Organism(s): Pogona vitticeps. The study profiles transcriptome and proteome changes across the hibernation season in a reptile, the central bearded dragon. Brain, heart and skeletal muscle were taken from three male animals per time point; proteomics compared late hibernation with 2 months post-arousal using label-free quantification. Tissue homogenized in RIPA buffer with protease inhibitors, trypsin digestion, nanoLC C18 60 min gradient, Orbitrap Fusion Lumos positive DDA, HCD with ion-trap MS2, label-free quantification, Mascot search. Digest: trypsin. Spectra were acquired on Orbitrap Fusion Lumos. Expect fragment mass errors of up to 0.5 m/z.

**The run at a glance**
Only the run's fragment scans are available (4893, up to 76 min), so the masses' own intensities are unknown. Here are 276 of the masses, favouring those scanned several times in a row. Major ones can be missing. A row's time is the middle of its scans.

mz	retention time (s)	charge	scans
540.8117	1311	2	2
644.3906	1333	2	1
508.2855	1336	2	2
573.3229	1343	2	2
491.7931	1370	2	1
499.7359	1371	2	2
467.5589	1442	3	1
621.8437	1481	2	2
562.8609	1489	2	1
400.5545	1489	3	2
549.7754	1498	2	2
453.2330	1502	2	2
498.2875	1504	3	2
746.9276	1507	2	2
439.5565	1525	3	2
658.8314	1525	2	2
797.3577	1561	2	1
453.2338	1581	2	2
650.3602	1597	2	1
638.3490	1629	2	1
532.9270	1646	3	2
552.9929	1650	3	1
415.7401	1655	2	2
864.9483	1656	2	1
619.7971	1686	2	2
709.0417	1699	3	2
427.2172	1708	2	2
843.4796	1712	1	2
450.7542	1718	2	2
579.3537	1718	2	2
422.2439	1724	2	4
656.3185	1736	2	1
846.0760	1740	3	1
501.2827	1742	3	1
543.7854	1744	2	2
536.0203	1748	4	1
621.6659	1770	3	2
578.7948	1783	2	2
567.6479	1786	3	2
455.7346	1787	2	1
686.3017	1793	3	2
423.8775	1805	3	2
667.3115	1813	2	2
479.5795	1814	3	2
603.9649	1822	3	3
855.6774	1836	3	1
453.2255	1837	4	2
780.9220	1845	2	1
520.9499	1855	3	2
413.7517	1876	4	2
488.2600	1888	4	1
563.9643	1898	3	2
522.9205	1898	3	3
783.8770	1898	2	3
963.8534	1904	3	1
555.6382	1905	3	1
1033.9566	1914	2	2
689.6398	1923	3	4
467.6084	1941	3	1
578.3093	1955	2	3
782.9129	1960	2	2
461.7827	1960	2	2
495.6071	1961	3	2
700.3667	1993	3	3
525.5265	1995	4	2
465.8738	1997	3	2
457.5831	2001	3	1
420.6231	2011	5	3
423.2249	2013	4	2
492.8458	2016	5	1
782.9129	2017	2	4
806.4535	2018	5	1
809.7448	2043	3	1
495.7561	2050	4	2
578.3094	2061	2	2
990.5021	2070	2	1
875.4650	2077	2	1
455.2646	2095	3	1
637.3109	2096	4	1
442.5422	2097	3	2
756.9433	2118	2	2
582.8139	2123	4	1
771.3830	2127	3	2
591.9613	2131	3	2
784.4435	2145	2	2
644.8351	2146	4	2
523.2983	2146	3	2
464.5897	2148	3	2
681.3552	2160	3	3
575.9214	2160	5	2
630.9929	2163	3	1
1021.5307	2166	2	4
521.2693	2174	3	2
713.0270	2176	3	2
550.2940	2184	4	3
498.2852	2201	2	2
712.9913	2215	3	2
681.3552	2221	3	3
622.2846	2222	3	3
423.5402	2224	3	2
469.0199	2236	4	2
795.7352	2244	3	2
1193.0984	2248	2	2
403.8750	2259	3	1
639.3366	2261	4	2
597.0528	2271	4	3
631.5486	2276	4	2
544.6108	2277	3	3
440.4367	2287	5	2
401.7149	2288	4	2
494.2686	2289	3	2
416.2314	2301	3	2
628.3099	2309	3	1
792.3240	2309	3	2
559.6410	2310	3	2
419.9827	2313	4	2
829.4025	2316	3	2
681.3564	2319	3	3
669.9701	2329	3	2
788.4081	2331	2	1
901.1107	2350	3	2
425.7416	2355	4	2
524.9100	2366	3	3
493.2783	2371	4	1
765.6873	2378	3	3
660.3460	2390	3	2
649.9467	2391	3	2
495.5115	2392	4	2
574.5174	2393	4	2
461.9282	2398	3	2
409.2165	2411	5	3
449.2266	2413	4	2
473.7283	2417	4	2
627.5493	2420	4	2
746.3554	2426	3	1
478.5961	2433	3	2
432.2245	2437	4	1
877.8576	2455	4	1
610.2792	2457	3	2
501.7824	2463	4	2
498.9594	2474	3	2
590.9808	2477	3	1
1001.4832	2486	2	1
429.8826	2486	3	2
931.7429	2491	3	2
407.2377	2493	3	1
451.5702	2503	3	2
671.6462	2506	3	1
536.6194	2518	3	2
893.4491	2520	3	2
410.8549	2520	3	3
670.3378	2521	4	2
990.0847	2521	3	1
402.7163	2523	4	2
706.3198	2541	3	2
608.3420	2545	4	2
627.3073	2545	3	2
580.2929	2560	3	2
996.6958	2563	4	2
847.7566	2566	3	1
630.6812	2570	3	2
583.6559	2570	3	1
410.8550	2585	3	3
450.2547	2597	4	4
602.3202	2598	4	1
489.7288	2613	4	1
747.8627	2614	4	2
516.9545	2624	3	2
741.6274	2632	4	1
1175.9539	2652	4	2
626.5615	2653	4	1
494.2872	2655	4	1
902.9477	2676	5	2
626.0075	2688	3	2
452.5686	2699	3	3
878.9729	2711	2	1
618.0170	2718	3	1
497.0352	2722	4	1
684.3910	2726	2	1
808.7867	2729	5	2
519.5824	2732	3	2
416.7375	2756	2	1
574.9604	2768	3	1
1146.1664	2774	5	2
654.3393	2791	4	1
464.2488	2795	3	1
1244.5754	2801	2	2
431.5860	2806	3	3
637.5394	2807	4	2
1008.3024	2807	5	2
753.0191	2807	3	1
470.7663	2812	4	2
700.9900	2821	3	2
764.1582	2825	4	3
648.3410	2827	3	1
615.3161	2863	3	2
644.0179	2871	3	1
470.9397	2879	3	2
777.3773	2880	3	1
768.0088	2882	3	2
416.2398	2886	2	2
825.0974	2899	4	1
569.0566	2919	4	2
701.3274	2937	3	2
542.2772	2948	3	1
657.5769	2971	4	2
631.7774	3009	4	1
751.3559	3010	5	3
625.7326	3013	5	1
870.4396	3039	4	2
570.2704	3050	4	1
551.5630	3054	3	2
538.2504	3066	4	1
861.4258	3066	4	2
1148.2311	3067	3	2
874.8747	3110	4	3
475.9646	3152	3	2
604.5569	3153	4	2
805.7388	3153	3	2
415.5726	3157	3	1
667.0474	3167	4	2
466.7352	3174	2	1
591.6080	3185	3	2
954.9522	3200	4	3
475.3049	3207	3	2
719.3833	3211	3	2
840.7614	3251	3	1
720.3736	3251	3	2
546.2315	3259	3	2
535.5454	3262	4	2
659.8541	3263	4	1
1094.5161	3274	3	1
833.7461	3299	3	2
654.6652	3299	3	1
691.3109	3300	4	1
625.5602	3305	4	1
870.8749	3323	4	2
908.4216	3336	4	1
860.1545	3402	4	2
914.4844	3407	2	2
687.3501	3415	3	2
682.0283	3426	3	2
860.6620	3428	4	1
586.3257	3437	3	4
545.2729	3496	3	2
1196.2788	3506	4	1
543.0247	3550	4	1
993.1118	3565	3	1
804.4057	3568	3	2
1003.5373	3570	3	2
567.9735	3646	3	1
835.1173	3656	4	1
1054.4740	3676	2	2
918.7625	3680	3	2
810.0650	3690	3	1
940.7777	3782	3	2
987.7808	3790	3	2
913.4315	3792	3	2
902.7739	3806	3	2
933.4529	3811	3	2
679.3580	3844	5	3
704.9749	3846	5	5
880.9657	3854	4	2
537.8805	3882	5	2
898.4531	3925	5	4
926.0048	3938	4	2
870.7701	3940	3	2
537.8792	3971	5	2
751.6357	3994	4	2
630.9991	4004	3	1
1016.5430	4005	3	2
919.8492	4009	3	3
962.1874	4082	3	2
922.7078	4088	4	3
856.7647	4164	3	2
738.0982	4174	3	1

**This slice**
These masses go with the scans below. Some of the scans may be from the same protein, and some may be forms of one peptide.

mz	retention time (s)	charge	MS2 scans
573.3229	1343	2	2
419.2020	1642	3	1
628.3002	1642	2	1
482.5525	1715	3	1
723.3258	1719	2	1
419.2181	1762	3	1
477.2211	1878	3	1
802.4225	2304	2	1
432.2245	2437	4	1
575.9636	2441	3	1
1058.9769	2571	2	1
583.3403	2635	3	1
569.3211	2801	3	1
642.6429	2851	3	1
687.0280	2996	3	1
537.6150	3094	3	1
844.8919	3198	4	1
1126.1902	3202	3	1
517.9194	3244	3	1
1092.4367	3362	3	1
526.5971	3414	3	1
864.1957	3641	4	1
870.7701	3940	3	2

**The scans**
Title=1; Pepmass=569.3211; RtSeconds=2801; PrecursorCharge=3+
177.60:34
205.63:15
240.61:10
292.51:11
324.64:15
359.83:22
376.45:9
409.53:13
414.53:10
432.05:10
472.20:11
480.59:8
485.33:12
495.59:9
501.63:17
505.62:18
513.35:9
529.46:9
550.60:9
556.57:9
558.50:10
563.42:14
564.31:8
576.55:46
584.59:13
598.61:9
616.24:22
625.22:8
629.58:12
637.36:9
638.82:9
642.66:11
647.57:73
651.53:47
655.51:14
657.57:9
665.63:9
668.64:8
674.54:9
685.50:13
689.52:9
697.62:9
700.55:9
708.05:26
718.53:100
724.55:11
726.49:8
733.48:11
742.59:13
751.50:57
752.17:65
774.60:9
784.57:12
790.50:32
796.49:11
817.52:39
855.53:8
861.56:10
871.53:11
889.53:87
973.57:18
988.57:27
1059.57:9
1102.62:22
Matched peaks: y7(2+) = 359.83; y3 = 376.45; y8(2+) = 409.53; y15(3+) = 501.63; y16(3+) = 550.60; prec-H2O(3+) = 563.42; y5 = 576.55; y12(2+) = 616.24; y6 = 647.57; y13(2+) = 651.53; y7-H2O = 700.55; y14(2+) = 708.05; y7 = 718.53; b7 = 733.48; y15(2+) = 751.50; b8 = 790.50; y8 = 817.52; b9-H2O = 871.53; b9 = 889.53; y10 = 973.57; b10 = 988.57; b11 = 1059.57; y11 = 1102.62
Best candidate: GFSIAKEGVVAAAEKTK, 0.99

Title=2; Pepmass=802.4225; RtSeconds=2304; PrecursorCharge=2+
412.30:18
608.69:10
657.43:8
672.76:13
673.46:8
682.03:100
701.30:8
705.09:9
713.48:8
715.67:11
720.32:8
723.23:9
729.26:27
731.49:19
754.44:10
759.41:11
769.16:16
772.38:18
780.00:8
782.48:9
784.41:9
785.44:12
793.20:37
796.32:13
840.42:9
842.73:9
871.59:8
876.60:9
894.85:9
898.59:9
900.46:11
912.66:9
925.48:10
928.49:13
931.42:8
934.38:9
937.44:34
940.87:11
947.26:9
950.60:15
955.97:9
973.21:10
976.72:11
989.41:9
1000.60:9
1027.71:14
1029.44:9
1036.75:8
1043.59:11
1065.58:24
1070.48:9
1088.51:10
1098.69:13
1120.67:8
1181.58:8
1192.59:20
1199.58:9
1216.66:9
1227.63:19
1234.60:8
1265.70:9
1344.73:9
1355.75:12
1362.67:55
Matched peaks: y4 = 412.30; y12(2+) = 682.03; y13(2+) = 731.49; prec-H2O(2+) = 793.20; y8 = 937.44; y9 = 1065.58; b11 = 1192.59; y11 = 1265.70; y12-H2O = 1344.73; y12 = 1362.67
Best candidate: AAVPSIKHC[Carbamidomethyl]LDHGAK, 0.99

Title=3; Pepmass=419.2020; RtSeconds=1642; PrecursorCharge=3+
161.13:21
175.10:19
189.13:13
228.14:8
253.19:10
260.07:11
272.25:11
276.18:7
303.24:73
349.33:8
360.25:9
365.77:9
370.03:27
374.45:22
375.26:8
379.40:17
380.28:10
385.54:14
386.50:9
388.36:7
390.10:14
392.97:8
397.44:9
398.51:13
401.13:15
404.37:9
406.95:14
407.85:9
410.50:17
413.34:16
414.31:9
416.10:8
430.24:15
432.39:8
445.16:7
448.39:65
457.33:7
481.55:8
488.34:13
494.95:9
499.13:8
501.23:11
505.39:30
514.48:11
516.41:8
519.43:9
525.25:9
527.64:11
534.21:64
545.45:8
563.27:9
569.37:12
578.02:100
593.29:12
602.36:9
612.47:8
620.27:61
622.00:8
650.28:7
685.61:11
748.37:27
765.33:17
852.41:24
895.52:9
Matched peaks: a2 = 161.13; y1 = 175.10; b2 = 189.13; b3-H2O = 228.14; y4(2+) = 253.19; y2 = 303.24; prec-H2O(3+) = 413.34; y7(2+) = 448.39; y4 = 505.39; y9(2+) = 534.21; y10(2+) = 578.02; y5 = 620.27; y6 = 748.37; y7 = 895.52
Best candidate: TSGDFKDSDKR, 0.99

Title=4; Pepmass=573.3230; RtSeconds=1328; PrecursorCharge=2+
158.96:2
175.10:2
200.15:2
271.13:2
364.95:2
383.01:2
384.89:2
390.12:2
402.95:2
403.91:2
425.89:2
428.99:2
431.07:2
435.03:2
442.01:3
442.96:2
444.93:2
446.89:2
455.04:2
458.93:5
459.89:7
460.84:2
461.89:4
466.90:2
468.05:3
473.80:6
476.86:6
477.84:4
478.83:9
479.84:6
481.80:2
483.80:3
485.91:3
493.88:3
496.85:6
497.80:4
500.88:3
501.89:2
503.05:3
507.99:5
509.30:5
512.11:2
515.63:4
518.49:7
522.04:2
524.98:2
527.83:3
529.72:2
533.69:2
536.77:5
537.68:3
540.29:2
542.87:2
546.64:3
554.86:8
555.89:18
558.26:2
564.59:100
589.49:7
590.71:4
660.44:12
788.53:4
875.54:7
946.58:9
Matched peaks: b2 = 200.15; y9(2+) = 473.80; y10(2+) = 509.30; y4 = 518.49; b6-NH3 = 540.29; prec-H2O(2+) = 564.59; y5 = 589.49; y6 = 660.44; y7 = 788.53; y8 = 875.54; y9 = 946.58
Best candidate: QAASKAASKQR, 0.99

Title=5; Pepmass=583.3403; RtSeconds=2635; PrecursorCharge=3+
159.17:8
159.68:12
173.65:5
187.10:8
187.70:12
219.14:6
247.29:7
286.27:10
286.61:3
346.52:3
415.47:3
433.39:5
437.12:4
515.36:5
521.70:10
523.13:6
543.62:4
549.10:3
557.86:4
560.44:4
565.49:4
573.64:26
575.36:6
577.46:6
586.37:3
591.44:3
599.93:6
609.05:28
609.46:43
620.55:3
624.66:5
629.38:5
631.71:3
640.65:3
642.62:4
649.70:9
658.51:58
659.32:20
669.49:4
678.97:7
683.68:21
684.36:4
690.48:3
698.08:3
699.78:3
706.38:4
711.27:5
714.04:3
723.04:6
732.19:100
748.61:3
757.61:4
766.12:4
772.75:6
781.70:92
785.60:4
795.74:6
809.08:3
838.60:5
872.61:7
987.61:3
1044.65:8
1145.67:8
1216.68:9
Matched peaks: a2 = 159.17; b2 = 187.10; b3 = 286.27; y4 = 515.36; y15(3+) = 521.70; y11(2+) = 573.64; a6 = 575.36; y12(2+) = 609.05; y13(2+) = 658.51; y14(2+) = 732.19; y15(2+) = 781.70; y7 = 785.60; y8 = 872.61; y9 = 987.61; y10 = 1044.65; y11 = 1145.67; y12 = 1216.68
Best candidate: SVVFVATGDSKAAVIKR, 0.99

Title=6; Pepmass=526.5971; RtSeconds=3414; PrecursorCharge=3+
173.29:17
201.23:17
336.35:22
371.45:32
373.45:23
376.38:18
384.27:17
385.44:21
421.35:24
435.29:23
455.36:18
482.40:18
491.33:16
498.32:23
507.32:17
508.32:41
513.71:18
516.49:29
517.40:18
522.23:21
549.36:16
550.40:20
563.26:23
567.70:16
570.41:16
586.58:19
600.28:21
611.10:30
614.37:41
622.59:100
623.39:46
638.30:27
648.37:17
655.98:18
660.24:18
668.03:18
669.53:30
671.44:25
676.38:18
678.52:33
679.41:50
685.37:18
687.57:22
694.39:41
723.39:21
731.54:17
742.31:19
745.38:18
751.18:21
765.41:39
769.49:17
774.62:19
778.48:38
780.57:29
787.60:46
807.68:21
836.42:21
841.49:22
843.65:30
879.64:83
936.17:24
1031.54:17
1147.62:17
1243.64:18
Matched peaks: b8(2+) = 336.35; y3 = 435.29; y11-H2O(2+) = 516.49; y4 = 522.23; b7 = 600.28; y5 = 623.39; y14(2+) = 660.24; b8 = 671.44; y6-H2O = 676.38; y6 = 694.39; b9 = 742.31; y7 = 765.41; y8 = 836.42; y11-H2O = 1031.54
Best candidate: MGAVAVAAAAAATSMER, 0.99

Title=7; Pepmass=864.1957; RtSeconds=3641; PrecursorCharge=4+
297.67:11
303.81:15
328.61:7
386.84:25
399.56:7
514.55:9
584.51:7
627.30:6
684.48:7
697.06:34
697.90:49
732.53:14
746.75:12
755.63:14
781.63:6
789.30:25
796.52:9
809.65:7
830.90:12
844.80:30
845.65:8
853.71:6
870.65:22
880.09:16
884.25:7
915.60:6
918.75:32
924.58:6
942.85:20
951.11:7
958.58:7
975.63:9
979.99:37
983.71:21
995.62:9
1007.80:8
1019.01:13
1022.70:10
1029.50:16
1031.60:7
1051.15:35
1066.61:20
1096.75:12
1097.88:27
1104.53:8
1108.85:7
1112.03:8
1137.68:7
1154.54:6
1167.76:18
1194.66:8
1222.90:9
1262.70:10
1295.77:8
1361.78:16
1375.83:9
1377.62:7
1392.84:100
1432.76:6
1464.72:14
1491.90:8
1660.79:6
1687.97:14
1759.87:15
Matched peaks: y5 = 514.55; y11(2+) = 584.51; y6 = 627.30; b7-NH3 = 684.48; y13(2+) = 697.06; y22(3+) = 732.53; y14(2+) = 746.75; y7 = 755.63; y16(2+) = 844.80; y8 = 870.65; y17(2+) = 880.09; b18(2+) = 884.25; y18(2+) = 915.60; y27(3+) = 918.75; y19(2+) = 951.11; y20(2+) = 979.99; y9 = 983.71; y30(3+) = 1019.01; b21-H2O(2+) = 1022.70; y21(2+) = 1029.50; b21(2+) = 1031.60; y10 = 1096.75; y22(2+) = 1097.88; y23(2+) = 1154.54; y11 = 1167.76; y12 = 1295.77; y13-NH3 = 1375.83; y27(2+) = 1377.62; y13 = 1392.84; y14 = 1491.90; y16 = 1687.97
Best candidate: MGNPDDAPYDAIHVGAAAPVVPQALIDQLKPGGR, 0.99

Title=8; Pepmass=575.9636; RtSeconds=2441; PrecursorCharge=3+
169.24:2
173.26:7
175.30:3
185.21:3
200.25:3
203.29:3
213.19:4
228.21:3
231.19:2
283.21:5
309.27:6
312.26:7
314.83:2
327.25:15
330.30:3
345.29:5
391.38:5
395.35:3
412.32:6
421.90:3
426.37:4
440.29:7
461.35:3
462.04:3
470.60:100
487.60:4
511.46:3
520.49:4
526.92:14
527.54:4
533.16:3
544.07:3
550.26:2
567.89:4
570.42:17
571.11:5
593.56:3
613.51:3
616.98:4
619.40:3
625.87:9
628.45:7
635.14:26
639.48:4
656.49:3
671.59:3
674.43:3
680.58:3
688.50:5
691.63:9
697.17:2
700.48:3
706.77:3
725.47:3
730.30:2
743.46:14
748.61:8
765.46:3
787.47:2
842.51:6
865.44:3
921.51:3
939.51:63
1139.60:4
Matched peaks: y1 = 175.30; b2-H2O = 213.19; b2 = 231.19; b3-H2O = 327.25; b3 = 345.29; y7(2+) = 421.90; b4-H2O = 440.29; y8(2+) = 470.60; y9(2+) = 526.92; y11-H2O(2+) = 625.87; y5 = 628.45; y11(2+) = 635.14; b6 = 674.43; y12(2+) = 691.63; y6-H2O = 725.47; y6 = 743.46; y13(2+) = 748.61; b7 = 787.47; y7 = 842.51; y8-H2O = 921.51; y8 = 939.51; y10 = 1139.60
Best candidate: ETNLESIPVDTHSKR, 0.99

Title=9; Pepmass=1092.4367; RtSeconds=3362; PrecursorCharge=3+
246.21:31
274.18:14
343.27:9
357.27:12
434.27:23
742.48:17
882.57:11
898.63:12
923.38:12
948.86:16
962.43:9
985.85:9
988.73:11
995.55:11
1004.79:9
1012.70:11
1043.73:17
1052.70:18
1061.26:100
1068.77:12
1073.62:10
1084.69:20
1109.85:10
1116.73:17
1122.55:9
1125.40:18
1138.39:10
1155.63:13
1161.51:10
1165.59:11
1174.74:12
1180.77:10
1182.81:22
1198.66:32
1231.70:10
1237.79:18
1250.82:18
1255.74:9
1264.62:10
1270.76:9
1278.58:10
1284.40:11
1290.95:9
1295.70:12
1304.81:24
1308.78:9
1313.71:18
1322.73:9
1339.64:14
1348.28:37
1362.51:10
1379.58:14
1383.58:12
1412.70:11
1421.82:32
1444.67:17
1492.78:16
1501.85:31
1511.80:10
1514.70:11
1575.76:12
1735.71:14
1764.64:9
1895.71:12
Matched peaks: a2 = 246.21; b2 = 274.18; y3 = 357.27; b3 = 434.27; y6 = 742.48; y7 = 898.63; y15(2+) = 1012.70; y16(2+) = 1061.26; y8 = 1084.69; y17-H2O(2+) = 1116.73; y17(2+) = 1125.40; b9-NH3 = 1138.39; y18(2+) = 1182.81; y9 = 1198.66; y10-H2O or y20-H2O(2+) = 1295.70; y20(2+) = 1304.81; y10 = 1313.71; y21(2+) = 1348.28; b11-H2O = 1362.51; y22-H2O(2+) = 1412.70; y22(2+) = 1421.82; y11 = 1444.67; y23-H2O(2+) = 1492.78; y23(2+) = 1501.85; y12 = 1575.76; y13 = 1735.71; y14 = 1895.71
Best candidate: C[Carbamidomethyl]LC[Carbamidomethyl]FSDENEPQC[Carbamidomethyl]C[Carbamidomethyl]MMDNWRPC[Carbamidomethyl]QPLK, 0.99

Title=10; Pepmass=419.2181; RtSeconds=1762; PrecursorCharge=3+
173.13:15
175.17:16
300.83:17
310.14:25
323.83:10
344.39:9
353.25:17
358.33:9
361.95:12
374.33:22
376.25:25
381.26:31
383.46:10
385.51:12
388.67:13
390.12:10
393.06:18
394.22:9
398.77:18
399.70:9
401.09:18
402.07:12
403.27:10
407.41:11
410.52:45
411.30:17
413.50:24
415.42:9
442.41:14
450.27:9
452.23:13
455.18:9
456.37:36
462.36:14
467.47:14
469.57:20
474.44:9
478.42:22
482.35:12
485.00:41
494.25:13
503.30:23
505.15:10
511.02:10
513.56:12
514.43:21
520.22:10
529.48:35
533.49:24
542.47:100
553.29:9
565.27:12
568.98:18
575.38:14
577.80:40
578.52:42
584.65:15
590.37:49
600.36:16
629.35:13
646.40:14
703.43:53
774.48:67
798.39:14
Matched peaks: b2 = 173.13; y3 = 374.33; prec-H2O(3+) = 413.50; y8(2+) = 456.37; y9(2+) = 485.00; y4 = 503.30; y10(2+) = 542.47; b6 = 553.29; y11(2+) = 577.80; y5 = 590.37; y6 = 703.43; y7 = 774.48
Best candidate: TADGHALSEARK, 0.99

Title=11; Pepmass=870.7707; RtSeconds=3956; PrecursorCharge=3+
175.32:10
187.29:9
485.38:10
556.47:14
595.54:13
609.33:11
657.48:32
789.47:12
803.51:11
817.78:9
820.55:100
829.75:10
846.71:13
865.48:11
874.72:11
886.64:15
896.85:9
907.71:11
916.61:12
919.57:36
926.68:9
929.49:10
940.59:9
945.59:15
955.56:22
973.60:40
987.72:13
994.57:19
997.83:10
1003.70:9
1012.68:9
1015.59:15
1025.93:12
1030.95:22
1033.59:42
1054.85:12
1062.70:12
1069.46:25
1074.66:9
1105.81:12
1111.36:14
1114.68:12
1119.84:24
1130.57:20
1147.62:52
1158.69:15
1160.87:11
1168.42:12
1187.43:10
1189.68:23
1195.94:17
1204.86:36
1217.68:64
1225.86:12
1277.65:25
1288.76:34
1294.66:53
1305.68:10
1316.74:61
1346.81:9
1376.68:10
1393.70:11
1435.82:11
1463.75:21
Matched peaks: y1 or a2 = 175.32; b4(2+) = 187.29; y3 = 485.38; y4 = 556.47; b11(2+) = 609.33; y5 = 657.48; b14(2+) = 789.47; y20(3+) or y6-NH3 = 803.51; y6 = 820.55; b15(2+) = 846.71; b8 = 886.64; y7 = 919.57; a9 = 945.59; b9-H2O = 955.56; b9 = 973.60; y8-H2O = 1015.59; y8 = 1033.59; y18(2+) = 1119.84; y9-NH3 = 1130.57; y9 = 1147.62; y20(2+) = 1204.86; b11 = 1217.68; y10-NH3 = 1277.65; y10 = 1294.66; b12 = 1316.74; y11 = 1393.70; b13 = 1463.75
Best candidate: TTGILDRESPFVFNNVYTAYFR, 0.99

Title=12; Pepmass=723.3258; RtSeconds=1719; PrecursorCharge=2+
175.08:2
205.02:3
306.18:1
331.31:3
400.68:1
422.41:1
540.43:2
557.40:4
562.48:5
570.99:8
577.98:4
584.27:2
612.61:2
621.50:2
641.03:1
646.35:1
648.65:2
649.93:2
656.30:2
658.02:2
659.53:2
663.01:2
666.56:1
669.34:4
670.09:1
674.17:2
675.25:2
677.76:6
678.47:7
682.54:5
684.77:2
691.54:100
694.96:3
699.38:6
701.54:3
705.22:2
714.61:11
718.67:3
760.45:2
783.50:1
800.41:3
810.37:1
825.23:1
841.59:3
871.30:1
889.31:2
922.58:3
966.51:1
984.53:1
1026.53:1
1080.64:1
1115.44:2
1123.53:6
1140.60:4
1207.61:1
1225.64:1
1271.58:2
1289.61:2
Matched peaks: b2 = 205.02; y2 = 331.31; y4 = 557.40; y11(2+) = 570.99; y5-NH3 = 669.34; a8 = 675.25; prec-H2O(2+) = 714.61; y7 = 800.41; y11-NH3 = 1123.53; y11 = 1140.60; b13 = 1271.58
Best candidate: M[Oxidation]GTPGGEGGEPERR, 0.99

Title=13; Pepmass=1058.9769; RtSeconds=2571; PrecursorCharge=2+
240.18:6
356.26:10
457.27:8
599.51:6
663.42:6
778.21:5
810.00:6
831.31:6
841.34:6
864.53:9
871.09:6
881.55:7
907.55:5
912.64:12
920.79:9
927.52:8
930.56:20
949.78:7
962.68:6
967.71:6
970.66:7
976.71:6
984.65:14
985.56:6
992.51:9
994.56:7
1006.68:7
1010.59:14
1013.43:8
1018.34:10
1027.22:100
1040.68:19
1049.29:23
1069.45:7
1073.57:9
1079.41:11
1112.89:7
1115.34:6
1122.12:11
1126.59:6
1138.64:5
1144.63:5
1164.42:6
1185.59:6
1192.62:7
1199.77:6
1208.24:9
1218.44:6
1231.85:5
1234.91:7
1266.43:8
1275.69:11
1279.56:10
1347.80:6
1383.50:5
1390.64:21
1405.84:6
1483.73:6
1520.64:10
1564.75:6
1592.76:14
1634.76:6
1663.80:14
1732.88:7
Matched peaks: a4 = 356.26; b8 = 841.34; b16(2+) = 912.64; b11 = 1275.69; b12 = 1390.64; a14 = 1564.75; b14 = 1592.76; b15 = 1663.80
Best candidate: AKLAEQAERYDDMAAC[Carbamidomethyl]M[Oxidation]K, 0.80; alternatively AKLAEQAERYDDM[Oxidation]AAC[Carbamidomethyl]MK, 0.05
The doubt is over which residue is modified.

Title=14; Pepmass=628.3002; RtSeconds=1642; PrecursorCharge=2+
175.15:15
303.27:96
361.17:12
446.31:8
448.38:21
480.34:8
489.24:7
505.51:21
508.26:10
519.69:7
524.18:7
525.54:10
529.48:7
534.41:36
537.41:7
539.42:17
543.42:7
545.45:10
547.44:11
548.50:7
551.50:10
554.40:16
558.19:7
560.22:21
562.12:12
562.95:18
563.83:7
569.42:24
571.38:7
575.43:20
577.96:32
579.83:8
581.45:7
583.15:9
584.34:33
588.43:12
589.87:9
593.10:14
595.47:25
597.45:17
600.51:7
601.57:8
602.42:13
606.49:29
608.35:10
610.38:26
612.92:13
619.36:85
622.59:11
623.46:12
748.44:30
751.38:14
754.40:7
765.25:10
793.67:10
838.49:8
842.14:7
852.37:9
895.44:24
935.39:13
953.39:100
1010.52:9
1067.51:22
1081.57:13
Same neutral mass as scan 3, at another charge and at about the same time. Shared peaks include that scan's y1, y2, y6, y7, y7(2+), y9(2+) and y10(2+).
Matched peaks: y1 = 175.15; y2 = 303.27; b4 = 361.17; y7(2+) = 448.38; b5 = 508.26; y9(2+) = 534.41; y10(2+) = 577.96; a6 = 608.35; prec-H2O(2+) = 619.36; y6 = 748.44; b7 = 751.38; b8 = 838.49; y7 = 895.44; b9-H2O = 935.39; b9 = 953.39; y8 = 1010.52; y9 = 1067.51; b10 = 1081.57
Best candidate: TSGDFKDSDKR, 0.99

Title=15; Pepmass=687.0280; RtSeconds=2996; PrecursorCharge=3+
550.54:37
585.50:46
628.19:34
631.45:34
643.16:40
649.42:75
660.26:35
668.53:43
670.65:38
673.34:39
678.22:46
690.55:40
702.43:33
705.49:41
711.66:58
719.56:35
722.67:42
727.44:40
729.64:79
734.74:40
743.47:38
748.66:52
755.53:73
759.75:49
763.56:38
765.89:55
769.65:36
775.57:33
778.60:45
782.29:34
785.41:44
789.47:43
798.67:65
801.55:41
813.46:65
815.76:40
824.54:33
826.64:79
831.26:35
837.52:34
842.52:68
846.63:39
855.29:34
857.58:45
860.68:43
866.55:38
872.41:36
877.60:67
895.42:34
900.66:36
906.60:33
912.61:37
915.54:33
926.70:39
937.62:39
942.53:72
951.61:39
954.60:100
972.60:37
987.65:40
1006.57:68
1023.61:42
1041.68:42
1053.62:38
Matched peaks: y5 = 649.42; b6 or b13(2+) = 755.53; b7 = 826.64; y7 = 877.60; b8 = 954.60; y8 = 1006.57
Best candidate: RLQQTQAQVEEVVDIM[Oxidation]R, 0.98

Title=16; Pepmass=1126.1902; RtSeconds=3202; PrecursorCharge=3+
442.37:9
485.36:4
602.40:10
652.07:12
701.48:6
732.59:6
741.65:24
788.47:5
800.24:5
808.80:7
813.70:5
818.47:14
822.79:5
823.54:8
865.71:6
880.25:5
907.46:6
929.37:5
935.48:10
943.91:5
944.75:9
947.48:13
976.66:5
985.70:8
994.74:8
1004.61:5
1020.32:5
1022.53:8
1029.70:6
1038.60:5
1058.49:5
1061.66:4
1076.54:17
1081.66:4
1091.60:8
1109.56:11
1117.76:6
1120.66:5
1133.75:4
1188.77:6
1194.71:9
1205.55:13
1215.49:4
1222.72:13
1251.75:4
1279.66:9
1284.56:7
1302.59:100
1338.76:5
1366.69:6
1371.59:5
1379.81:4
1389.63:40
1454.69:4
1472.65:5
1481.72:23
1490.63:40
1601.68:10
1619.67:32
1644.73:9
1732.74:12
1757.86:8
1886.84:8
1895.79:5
Matched peaks: y4 = 442.37; b4 = 485.36; y5 = 602.40; y11(2+) = 652.07; b6 = 701.48; b14(2+) = 741.65; b7 = 788.47; y7 = 818.47; y8-H2O = 929.37; b8 = 935.48; b17(2+) = 943.91; y8 = 947.48; b18-H2O(2+) = 985.70; b18(2+) = 994.74; b9-H2O = 1004.61; b9 = 1022.53; y9-H2O = 1058.49; y9 = 1076.54; a10 = 1081.66; b10-H2O = 1091.60; b10 = 1109.56; a11 = 1194.71; y10 = 1205.55; b11 = 1222.72; a12 = 1251.75; b12 = 1279.66; y11-H2O = 1284.56; y11 = 1302.59; b13 = 1366.69; y12-H2O = 1371.59; y12 = 1389.63; y13-H2O = 1472.65; b14 = 1481.72; y13 = 1490.63; y14-H2O or b29(2+) = 1601.68; y14 = 1619.67; b15 = 1644.73; y15 = 1732.74; b16 = 1757.86; b17 = 1886.84; y16 = 1895.79
Best candidate: RKISSESFSSLGSDYLETSPEEESEC[Carbamidomethyl]PVAR, 0.99

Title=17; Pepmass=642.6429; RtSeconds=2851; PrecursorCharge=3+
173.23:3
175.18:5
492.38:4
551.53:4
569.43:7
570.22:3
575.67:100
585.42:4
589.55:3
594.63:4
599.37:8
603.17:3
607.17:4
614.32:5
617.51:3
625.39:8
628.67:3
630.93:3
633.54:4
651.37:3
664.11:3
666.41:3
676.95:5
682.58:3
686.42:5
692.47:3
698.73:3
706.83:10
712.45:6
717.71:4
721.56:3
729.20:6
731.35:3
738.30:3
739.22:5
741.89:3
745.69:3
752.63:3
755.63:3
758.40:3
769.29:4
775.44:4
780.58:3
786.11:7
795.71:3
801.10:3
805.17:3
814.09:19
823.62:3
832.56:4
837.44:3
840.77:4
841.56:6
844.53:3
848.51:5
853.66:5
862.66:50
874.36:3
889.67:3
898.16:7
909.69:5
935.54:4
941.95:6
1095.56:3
Matched peaks: y4 = 492.38; y16(3+) = 575.67; b6 = 599.37; y6 = 686.42; y15(2+) = 814.09; y16(2+) = 862.66; y8 = 874.36; y17(2+) = 898.16
Best candidate: MAPGLERLPSGMGHGMER, 0.99

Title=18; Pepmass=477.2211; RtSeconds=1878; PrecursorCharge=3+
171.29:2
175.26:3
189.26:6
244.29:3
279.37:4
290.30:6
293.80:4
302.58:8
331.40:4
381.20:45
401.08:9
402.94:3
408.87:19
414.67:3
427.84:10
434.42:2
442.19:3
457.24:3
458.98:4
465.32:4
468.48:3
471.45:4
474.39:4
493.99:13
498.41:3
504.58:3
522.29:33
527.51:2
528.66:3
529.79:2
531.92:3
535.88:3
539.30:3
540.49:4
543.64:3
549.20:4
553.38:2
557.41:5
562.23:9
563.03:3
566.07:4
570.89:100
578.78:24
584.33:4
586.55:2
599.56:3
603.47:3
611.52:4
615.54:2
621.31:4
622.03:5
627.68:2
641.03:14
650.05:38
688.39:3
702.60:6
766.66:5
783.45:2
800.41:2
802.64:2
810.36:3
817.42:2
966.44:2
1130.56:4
Relative to scan 12, this peptide measures about 16.00 Da lighter. Shared peaks include that scan's y2, y4, y7 and y11(2+). Moved by the same mass: that scan's b2 to 189.26.
Matched peaks: b2-H2O = 171.29; y1 = 175.26; b2 = 189.26; b3 = 290.30; y2 = 331.40; y11(3+) = 381.20; y7(2+) = 401.08; y12-H2O(3+) = 408.87; y13-H2O(3+) = 427.84; y8(2+) = 465.32; y9(2+) = 493.99; y10(2+) = 522.29; y4 = 557.41; y11-H2O(2+) or y11-NH3(2+) = 562.23; y11(2+) = 570.89; y13-H2O(2+) = 641.03; y13(2+) = 650.05; y7 = 800.41
Best candidate: MGTPGGEGGEPERR, 0.99

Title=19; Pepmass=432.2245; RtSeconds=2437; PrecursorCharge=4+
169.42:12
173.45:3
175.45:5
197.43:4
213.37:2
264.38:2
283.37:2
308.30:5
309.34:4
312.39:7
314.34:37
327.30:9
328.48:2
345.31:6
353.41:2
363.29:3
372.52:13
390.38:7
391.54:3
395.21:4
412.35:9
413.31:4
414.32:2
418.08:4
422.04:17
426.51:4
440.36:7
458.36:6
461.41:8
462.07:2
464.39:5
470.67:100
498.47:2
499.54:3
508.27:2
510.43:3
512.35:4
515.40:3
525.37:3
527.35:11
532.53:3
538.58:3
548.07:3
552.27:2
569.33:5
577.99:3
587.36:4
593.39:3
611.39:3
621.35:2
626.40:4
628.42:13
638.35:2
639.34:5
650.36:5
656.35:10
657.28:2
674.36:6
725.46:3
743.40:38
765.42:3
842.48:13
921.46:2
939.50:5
The same neutral mass as scan 8, in a different charge state and at about the same time. Recurring here: scan 8's b6, y5, y6, y7, y7(2+), y8 and y8(2+).
Matched peaks: b3-H2O = 327.30; y6(2+) = 372.52; y3 = 390.38; y7(2+) = 422.04; b4 = 458.36; y8(2+) = 470.67; y4 = 527.35; b5-H2O = 569.33; b5 = 587.36; y5-NH3 = 611.39; y5 = 628.42; b6-H2O = 656.35; b6-H2O isotope = 657.28; b6 = 674.36; y6-H2O = 725.46; y6 = 743.40; y7 = 842.48; y8 = 939.50
Best candidate: ETNLESIPVDTHSKR, 0.99

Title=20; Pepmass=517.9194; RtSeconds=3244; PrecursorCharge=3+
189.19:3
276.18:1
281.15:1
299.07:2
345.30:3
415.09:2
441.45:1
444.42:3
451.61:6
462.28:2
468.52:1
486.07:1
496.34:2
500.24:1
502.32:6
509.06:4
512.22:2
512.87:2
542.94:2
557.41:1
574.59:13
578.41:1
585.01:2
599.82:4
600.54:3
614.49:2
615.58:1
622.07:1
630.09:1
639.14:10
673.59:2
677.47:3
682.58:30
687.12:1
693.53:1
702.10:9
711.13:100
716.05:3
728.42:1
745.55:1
Matched peaks: b2 = 189.19; y3 = 345.30; y4 = 444.42; y8(2+) = 451.61; y9(2+) = 509.06; y10(2+) = 574.59; y6 = 614.49; y6 isotope = 615.58; y11(2+) = 639.14; y12(2+) = 682.58; y13-H2O(2+) = 702.10; y13(2+) = 711.13
Best candidate: MGSEMDRMGLVLGR, 0.99

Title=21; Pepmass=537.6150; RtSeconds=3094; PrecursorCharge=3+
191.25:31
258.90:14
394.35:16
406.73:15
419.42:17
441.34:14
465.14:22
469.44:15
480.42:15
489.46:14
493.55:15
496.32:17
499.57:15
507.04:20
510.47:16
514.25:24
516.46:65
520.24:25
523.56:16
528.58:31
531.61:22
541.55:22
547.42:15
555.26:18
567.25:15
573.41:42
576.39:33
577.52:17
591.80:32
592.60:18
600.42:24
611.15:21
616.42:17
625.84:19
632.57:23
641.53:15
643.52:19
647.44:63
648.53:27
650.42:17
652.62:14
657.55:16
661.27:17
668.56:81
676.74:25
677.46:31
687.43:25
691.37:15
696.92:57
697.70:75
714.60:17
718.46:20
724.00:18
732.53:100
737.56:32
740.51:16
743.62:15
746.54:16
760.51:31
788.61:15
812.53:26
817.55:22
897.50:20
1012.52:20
Matched peaks: a2 = 191.25; y4 = 489.46; y9(2+) = 507.04; y5 = 576.39; y11(2+) = 591.80; y6 = 647.44; y13(2+) = 696.92; b7 = 714.60; y14(2+) = 732.53; y7 = 760.51; y8 = 897.50; y9 = 1012.52
Best candidate: M[Oxidation]APLGIDHLASSINR, 0.99

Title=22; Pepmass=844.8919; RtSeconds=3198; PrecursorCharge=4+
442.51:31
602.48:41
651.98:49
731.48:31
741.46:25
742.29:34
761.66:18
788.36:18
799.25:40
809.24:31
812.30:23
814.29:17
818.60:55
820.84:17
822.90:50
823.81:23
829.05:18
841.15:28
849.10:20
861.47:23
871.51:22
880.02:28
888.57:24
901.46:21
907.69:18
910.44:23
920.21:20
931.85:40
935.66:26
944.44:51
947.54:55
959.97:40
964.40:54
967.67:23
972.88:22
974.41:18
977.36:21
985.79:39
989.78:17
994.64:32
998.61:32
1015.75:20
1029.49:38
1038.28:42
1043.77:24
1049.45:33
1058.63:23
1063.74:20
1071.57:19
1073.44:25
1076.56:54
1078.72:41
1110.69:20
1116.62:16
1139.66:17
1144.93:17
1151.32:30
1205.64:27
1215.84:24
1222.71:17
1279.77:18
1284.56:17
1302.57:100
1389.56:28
Same neutral mass as scan 16, at another charge and at about the same time. Shared peaks include that scan's y5, y7, y8, y9, y10, y11, y11(2+) and y12.
Matched peaks: y4 = 442.51; y5 = 602.48; y11(2+) = 651.98; y6 = 731.48; b14(2+) = 741.46; b7 = 788.36; y7 = 818.60; b15(2+) = 822.90; b8 = 935.66; b17(2+) = 944.44; y8 = 947.54; b18-H2O(2+) = 985.79; b18(2+) = 994.64; b19(2+) = 1038.28; y18(2+) = 1049.45; y9-H2O = 1058.63; y9 = 1076.56; b21(2+) = 1151.32; y10 = 1205.64; b22(2+) = 1215.84; b11 = 1222.71; b12 = 1279.77; y11 = 1302.57; y12 = 1389.56
Best candidate: RKISSESFSSLGSDYLETSPEEESEC[Carbamidomethyl]PVAR, 0.99

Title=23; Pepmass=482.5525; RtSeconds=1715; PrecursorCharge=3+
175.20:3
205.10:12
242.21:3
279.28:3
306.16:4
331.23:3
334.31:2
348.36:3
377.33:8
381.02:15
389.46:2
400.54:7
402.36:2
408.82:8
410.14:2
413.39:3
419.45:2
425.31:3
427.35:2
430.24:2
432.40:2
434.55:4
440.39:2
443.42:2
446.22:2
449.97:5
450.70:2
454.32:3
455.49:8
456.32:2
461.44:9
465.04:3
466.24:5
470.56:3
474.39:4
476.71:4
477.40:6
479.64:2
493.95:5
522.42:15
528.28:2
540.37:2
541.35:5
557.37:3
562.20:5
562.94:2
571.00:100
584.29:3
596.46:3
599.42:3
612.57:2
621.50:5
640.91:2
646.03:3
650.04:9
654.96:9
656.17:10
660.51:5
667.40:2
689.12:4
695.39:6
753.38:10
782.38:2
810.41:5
The same neutral mass as scan 12, in a different charge state and at about the same time. Shared peaks include that scan's b2, y2, y4 and y11(2+).
Matched peaks: y1 = 175.20; b2 = 205.10; b3 = 306.16; y2 = 331.23; b9(2+) or y11(3+) = 381.02; y10(2+) = 522.42; y4 = 557.37; y11(2+) = 571.00; y13(2+) = 650.04
Best candidate: M[Oxidation]GTPGGEGGEPERR, 0.99

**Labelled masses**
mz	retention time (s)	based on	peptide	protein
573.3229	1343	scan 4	QAASKAASKQR	NUCKS1
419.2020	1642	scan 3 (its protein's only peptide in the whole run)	TSGDFKDSDKR	NT5C2 (rests on one peptide)
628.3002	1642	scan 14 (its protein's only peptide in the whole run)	TSGDFKDSDKR	NT5C2 (rests on one peptide)
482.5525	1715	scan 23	M[Oxidation]GTPGGEGGEPERR	LASP1
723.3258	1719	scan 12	M[Oxidation]GTPGGEGGEPERR	LASP1
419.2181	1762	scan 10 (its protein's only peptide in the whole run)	TADGHALSEARK	RUFY3 (rests on one peptide)
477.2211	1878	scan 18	MGTPGGEGGEPERR	LASP1
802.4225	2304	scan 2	AAVPSIKHC[Carbamidomethyl]LDHGAK	PGK1
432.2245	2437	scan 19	ETNLESIPVDTHSKR	VIM
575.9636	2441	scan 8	ETNLESIPVDTHSKR	VIM
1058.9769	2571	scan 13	AKLAEQAERYDDMAAC[Carbamidomethyl]M[Oxidation]K (site uncertain)	YWHAZ
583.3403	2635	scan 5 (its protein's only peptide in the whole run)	SVVFVATGDSKAAVIKR	PGLS (rests on one peptide)
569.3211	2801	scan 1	GFSIAKEGVVAAAEKTK	SNCG
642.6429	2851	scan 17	MAPGLERLPSGMGHGMER	HNRNPM
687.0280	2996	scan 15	RLQQTQAQVEEVVDIM[Oxidation]R	VAMP1
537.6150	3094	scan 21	M[Oxidation]APLGIDHLASSINR	HNRNPM
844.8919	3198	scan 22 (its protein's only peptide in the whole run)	RKISSESFSSLGSDYLETSPEEESEC[Carbamidomethyl]PVAR	GUCY1A2 (rests on one peptide)
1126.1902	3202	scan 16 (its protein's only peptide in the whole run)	RKISSESFSSLGSDYLETSPEEESEC[Carbamidomethyl]PVAR	GUCY1A2 (rests on one peptide)
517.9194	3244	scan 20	MGSEMDRMGLVLGR	HNRNPM
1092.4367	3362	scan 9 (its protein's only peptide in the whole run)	C[Carbamidomethyl]LC[Carbamidomethyl]FSDENEPQC[Carbamidomethyl]C[Carbamidomethyl]MMDNWRPC[Carbamidomethyl]QPLK	Carbonic anhydrase (A0A6J0UUZ8) (rests on one peptide)
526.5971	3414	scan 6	MGAVAVAAAAAATSMER	HNRNPM
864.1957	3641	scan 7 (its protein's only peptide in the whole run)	MGNPDDAPYDAIHVGAAAPVVPQALIDQLKPGGR	PCMT1 (rests on one peptide)
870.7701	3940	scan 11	TTGILDRESPFVFNNVYTAYFR	CDH13

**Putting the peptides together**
- Scans 6, 17, 20 and 21: 4 peptides of Heterogeneous nuclear ribonucleoprotein M isoform X2 (HNRNPM, A0A6J0SJE8). These scans cover residues 435-466, 481-495 and 599-615 of its 755 residues.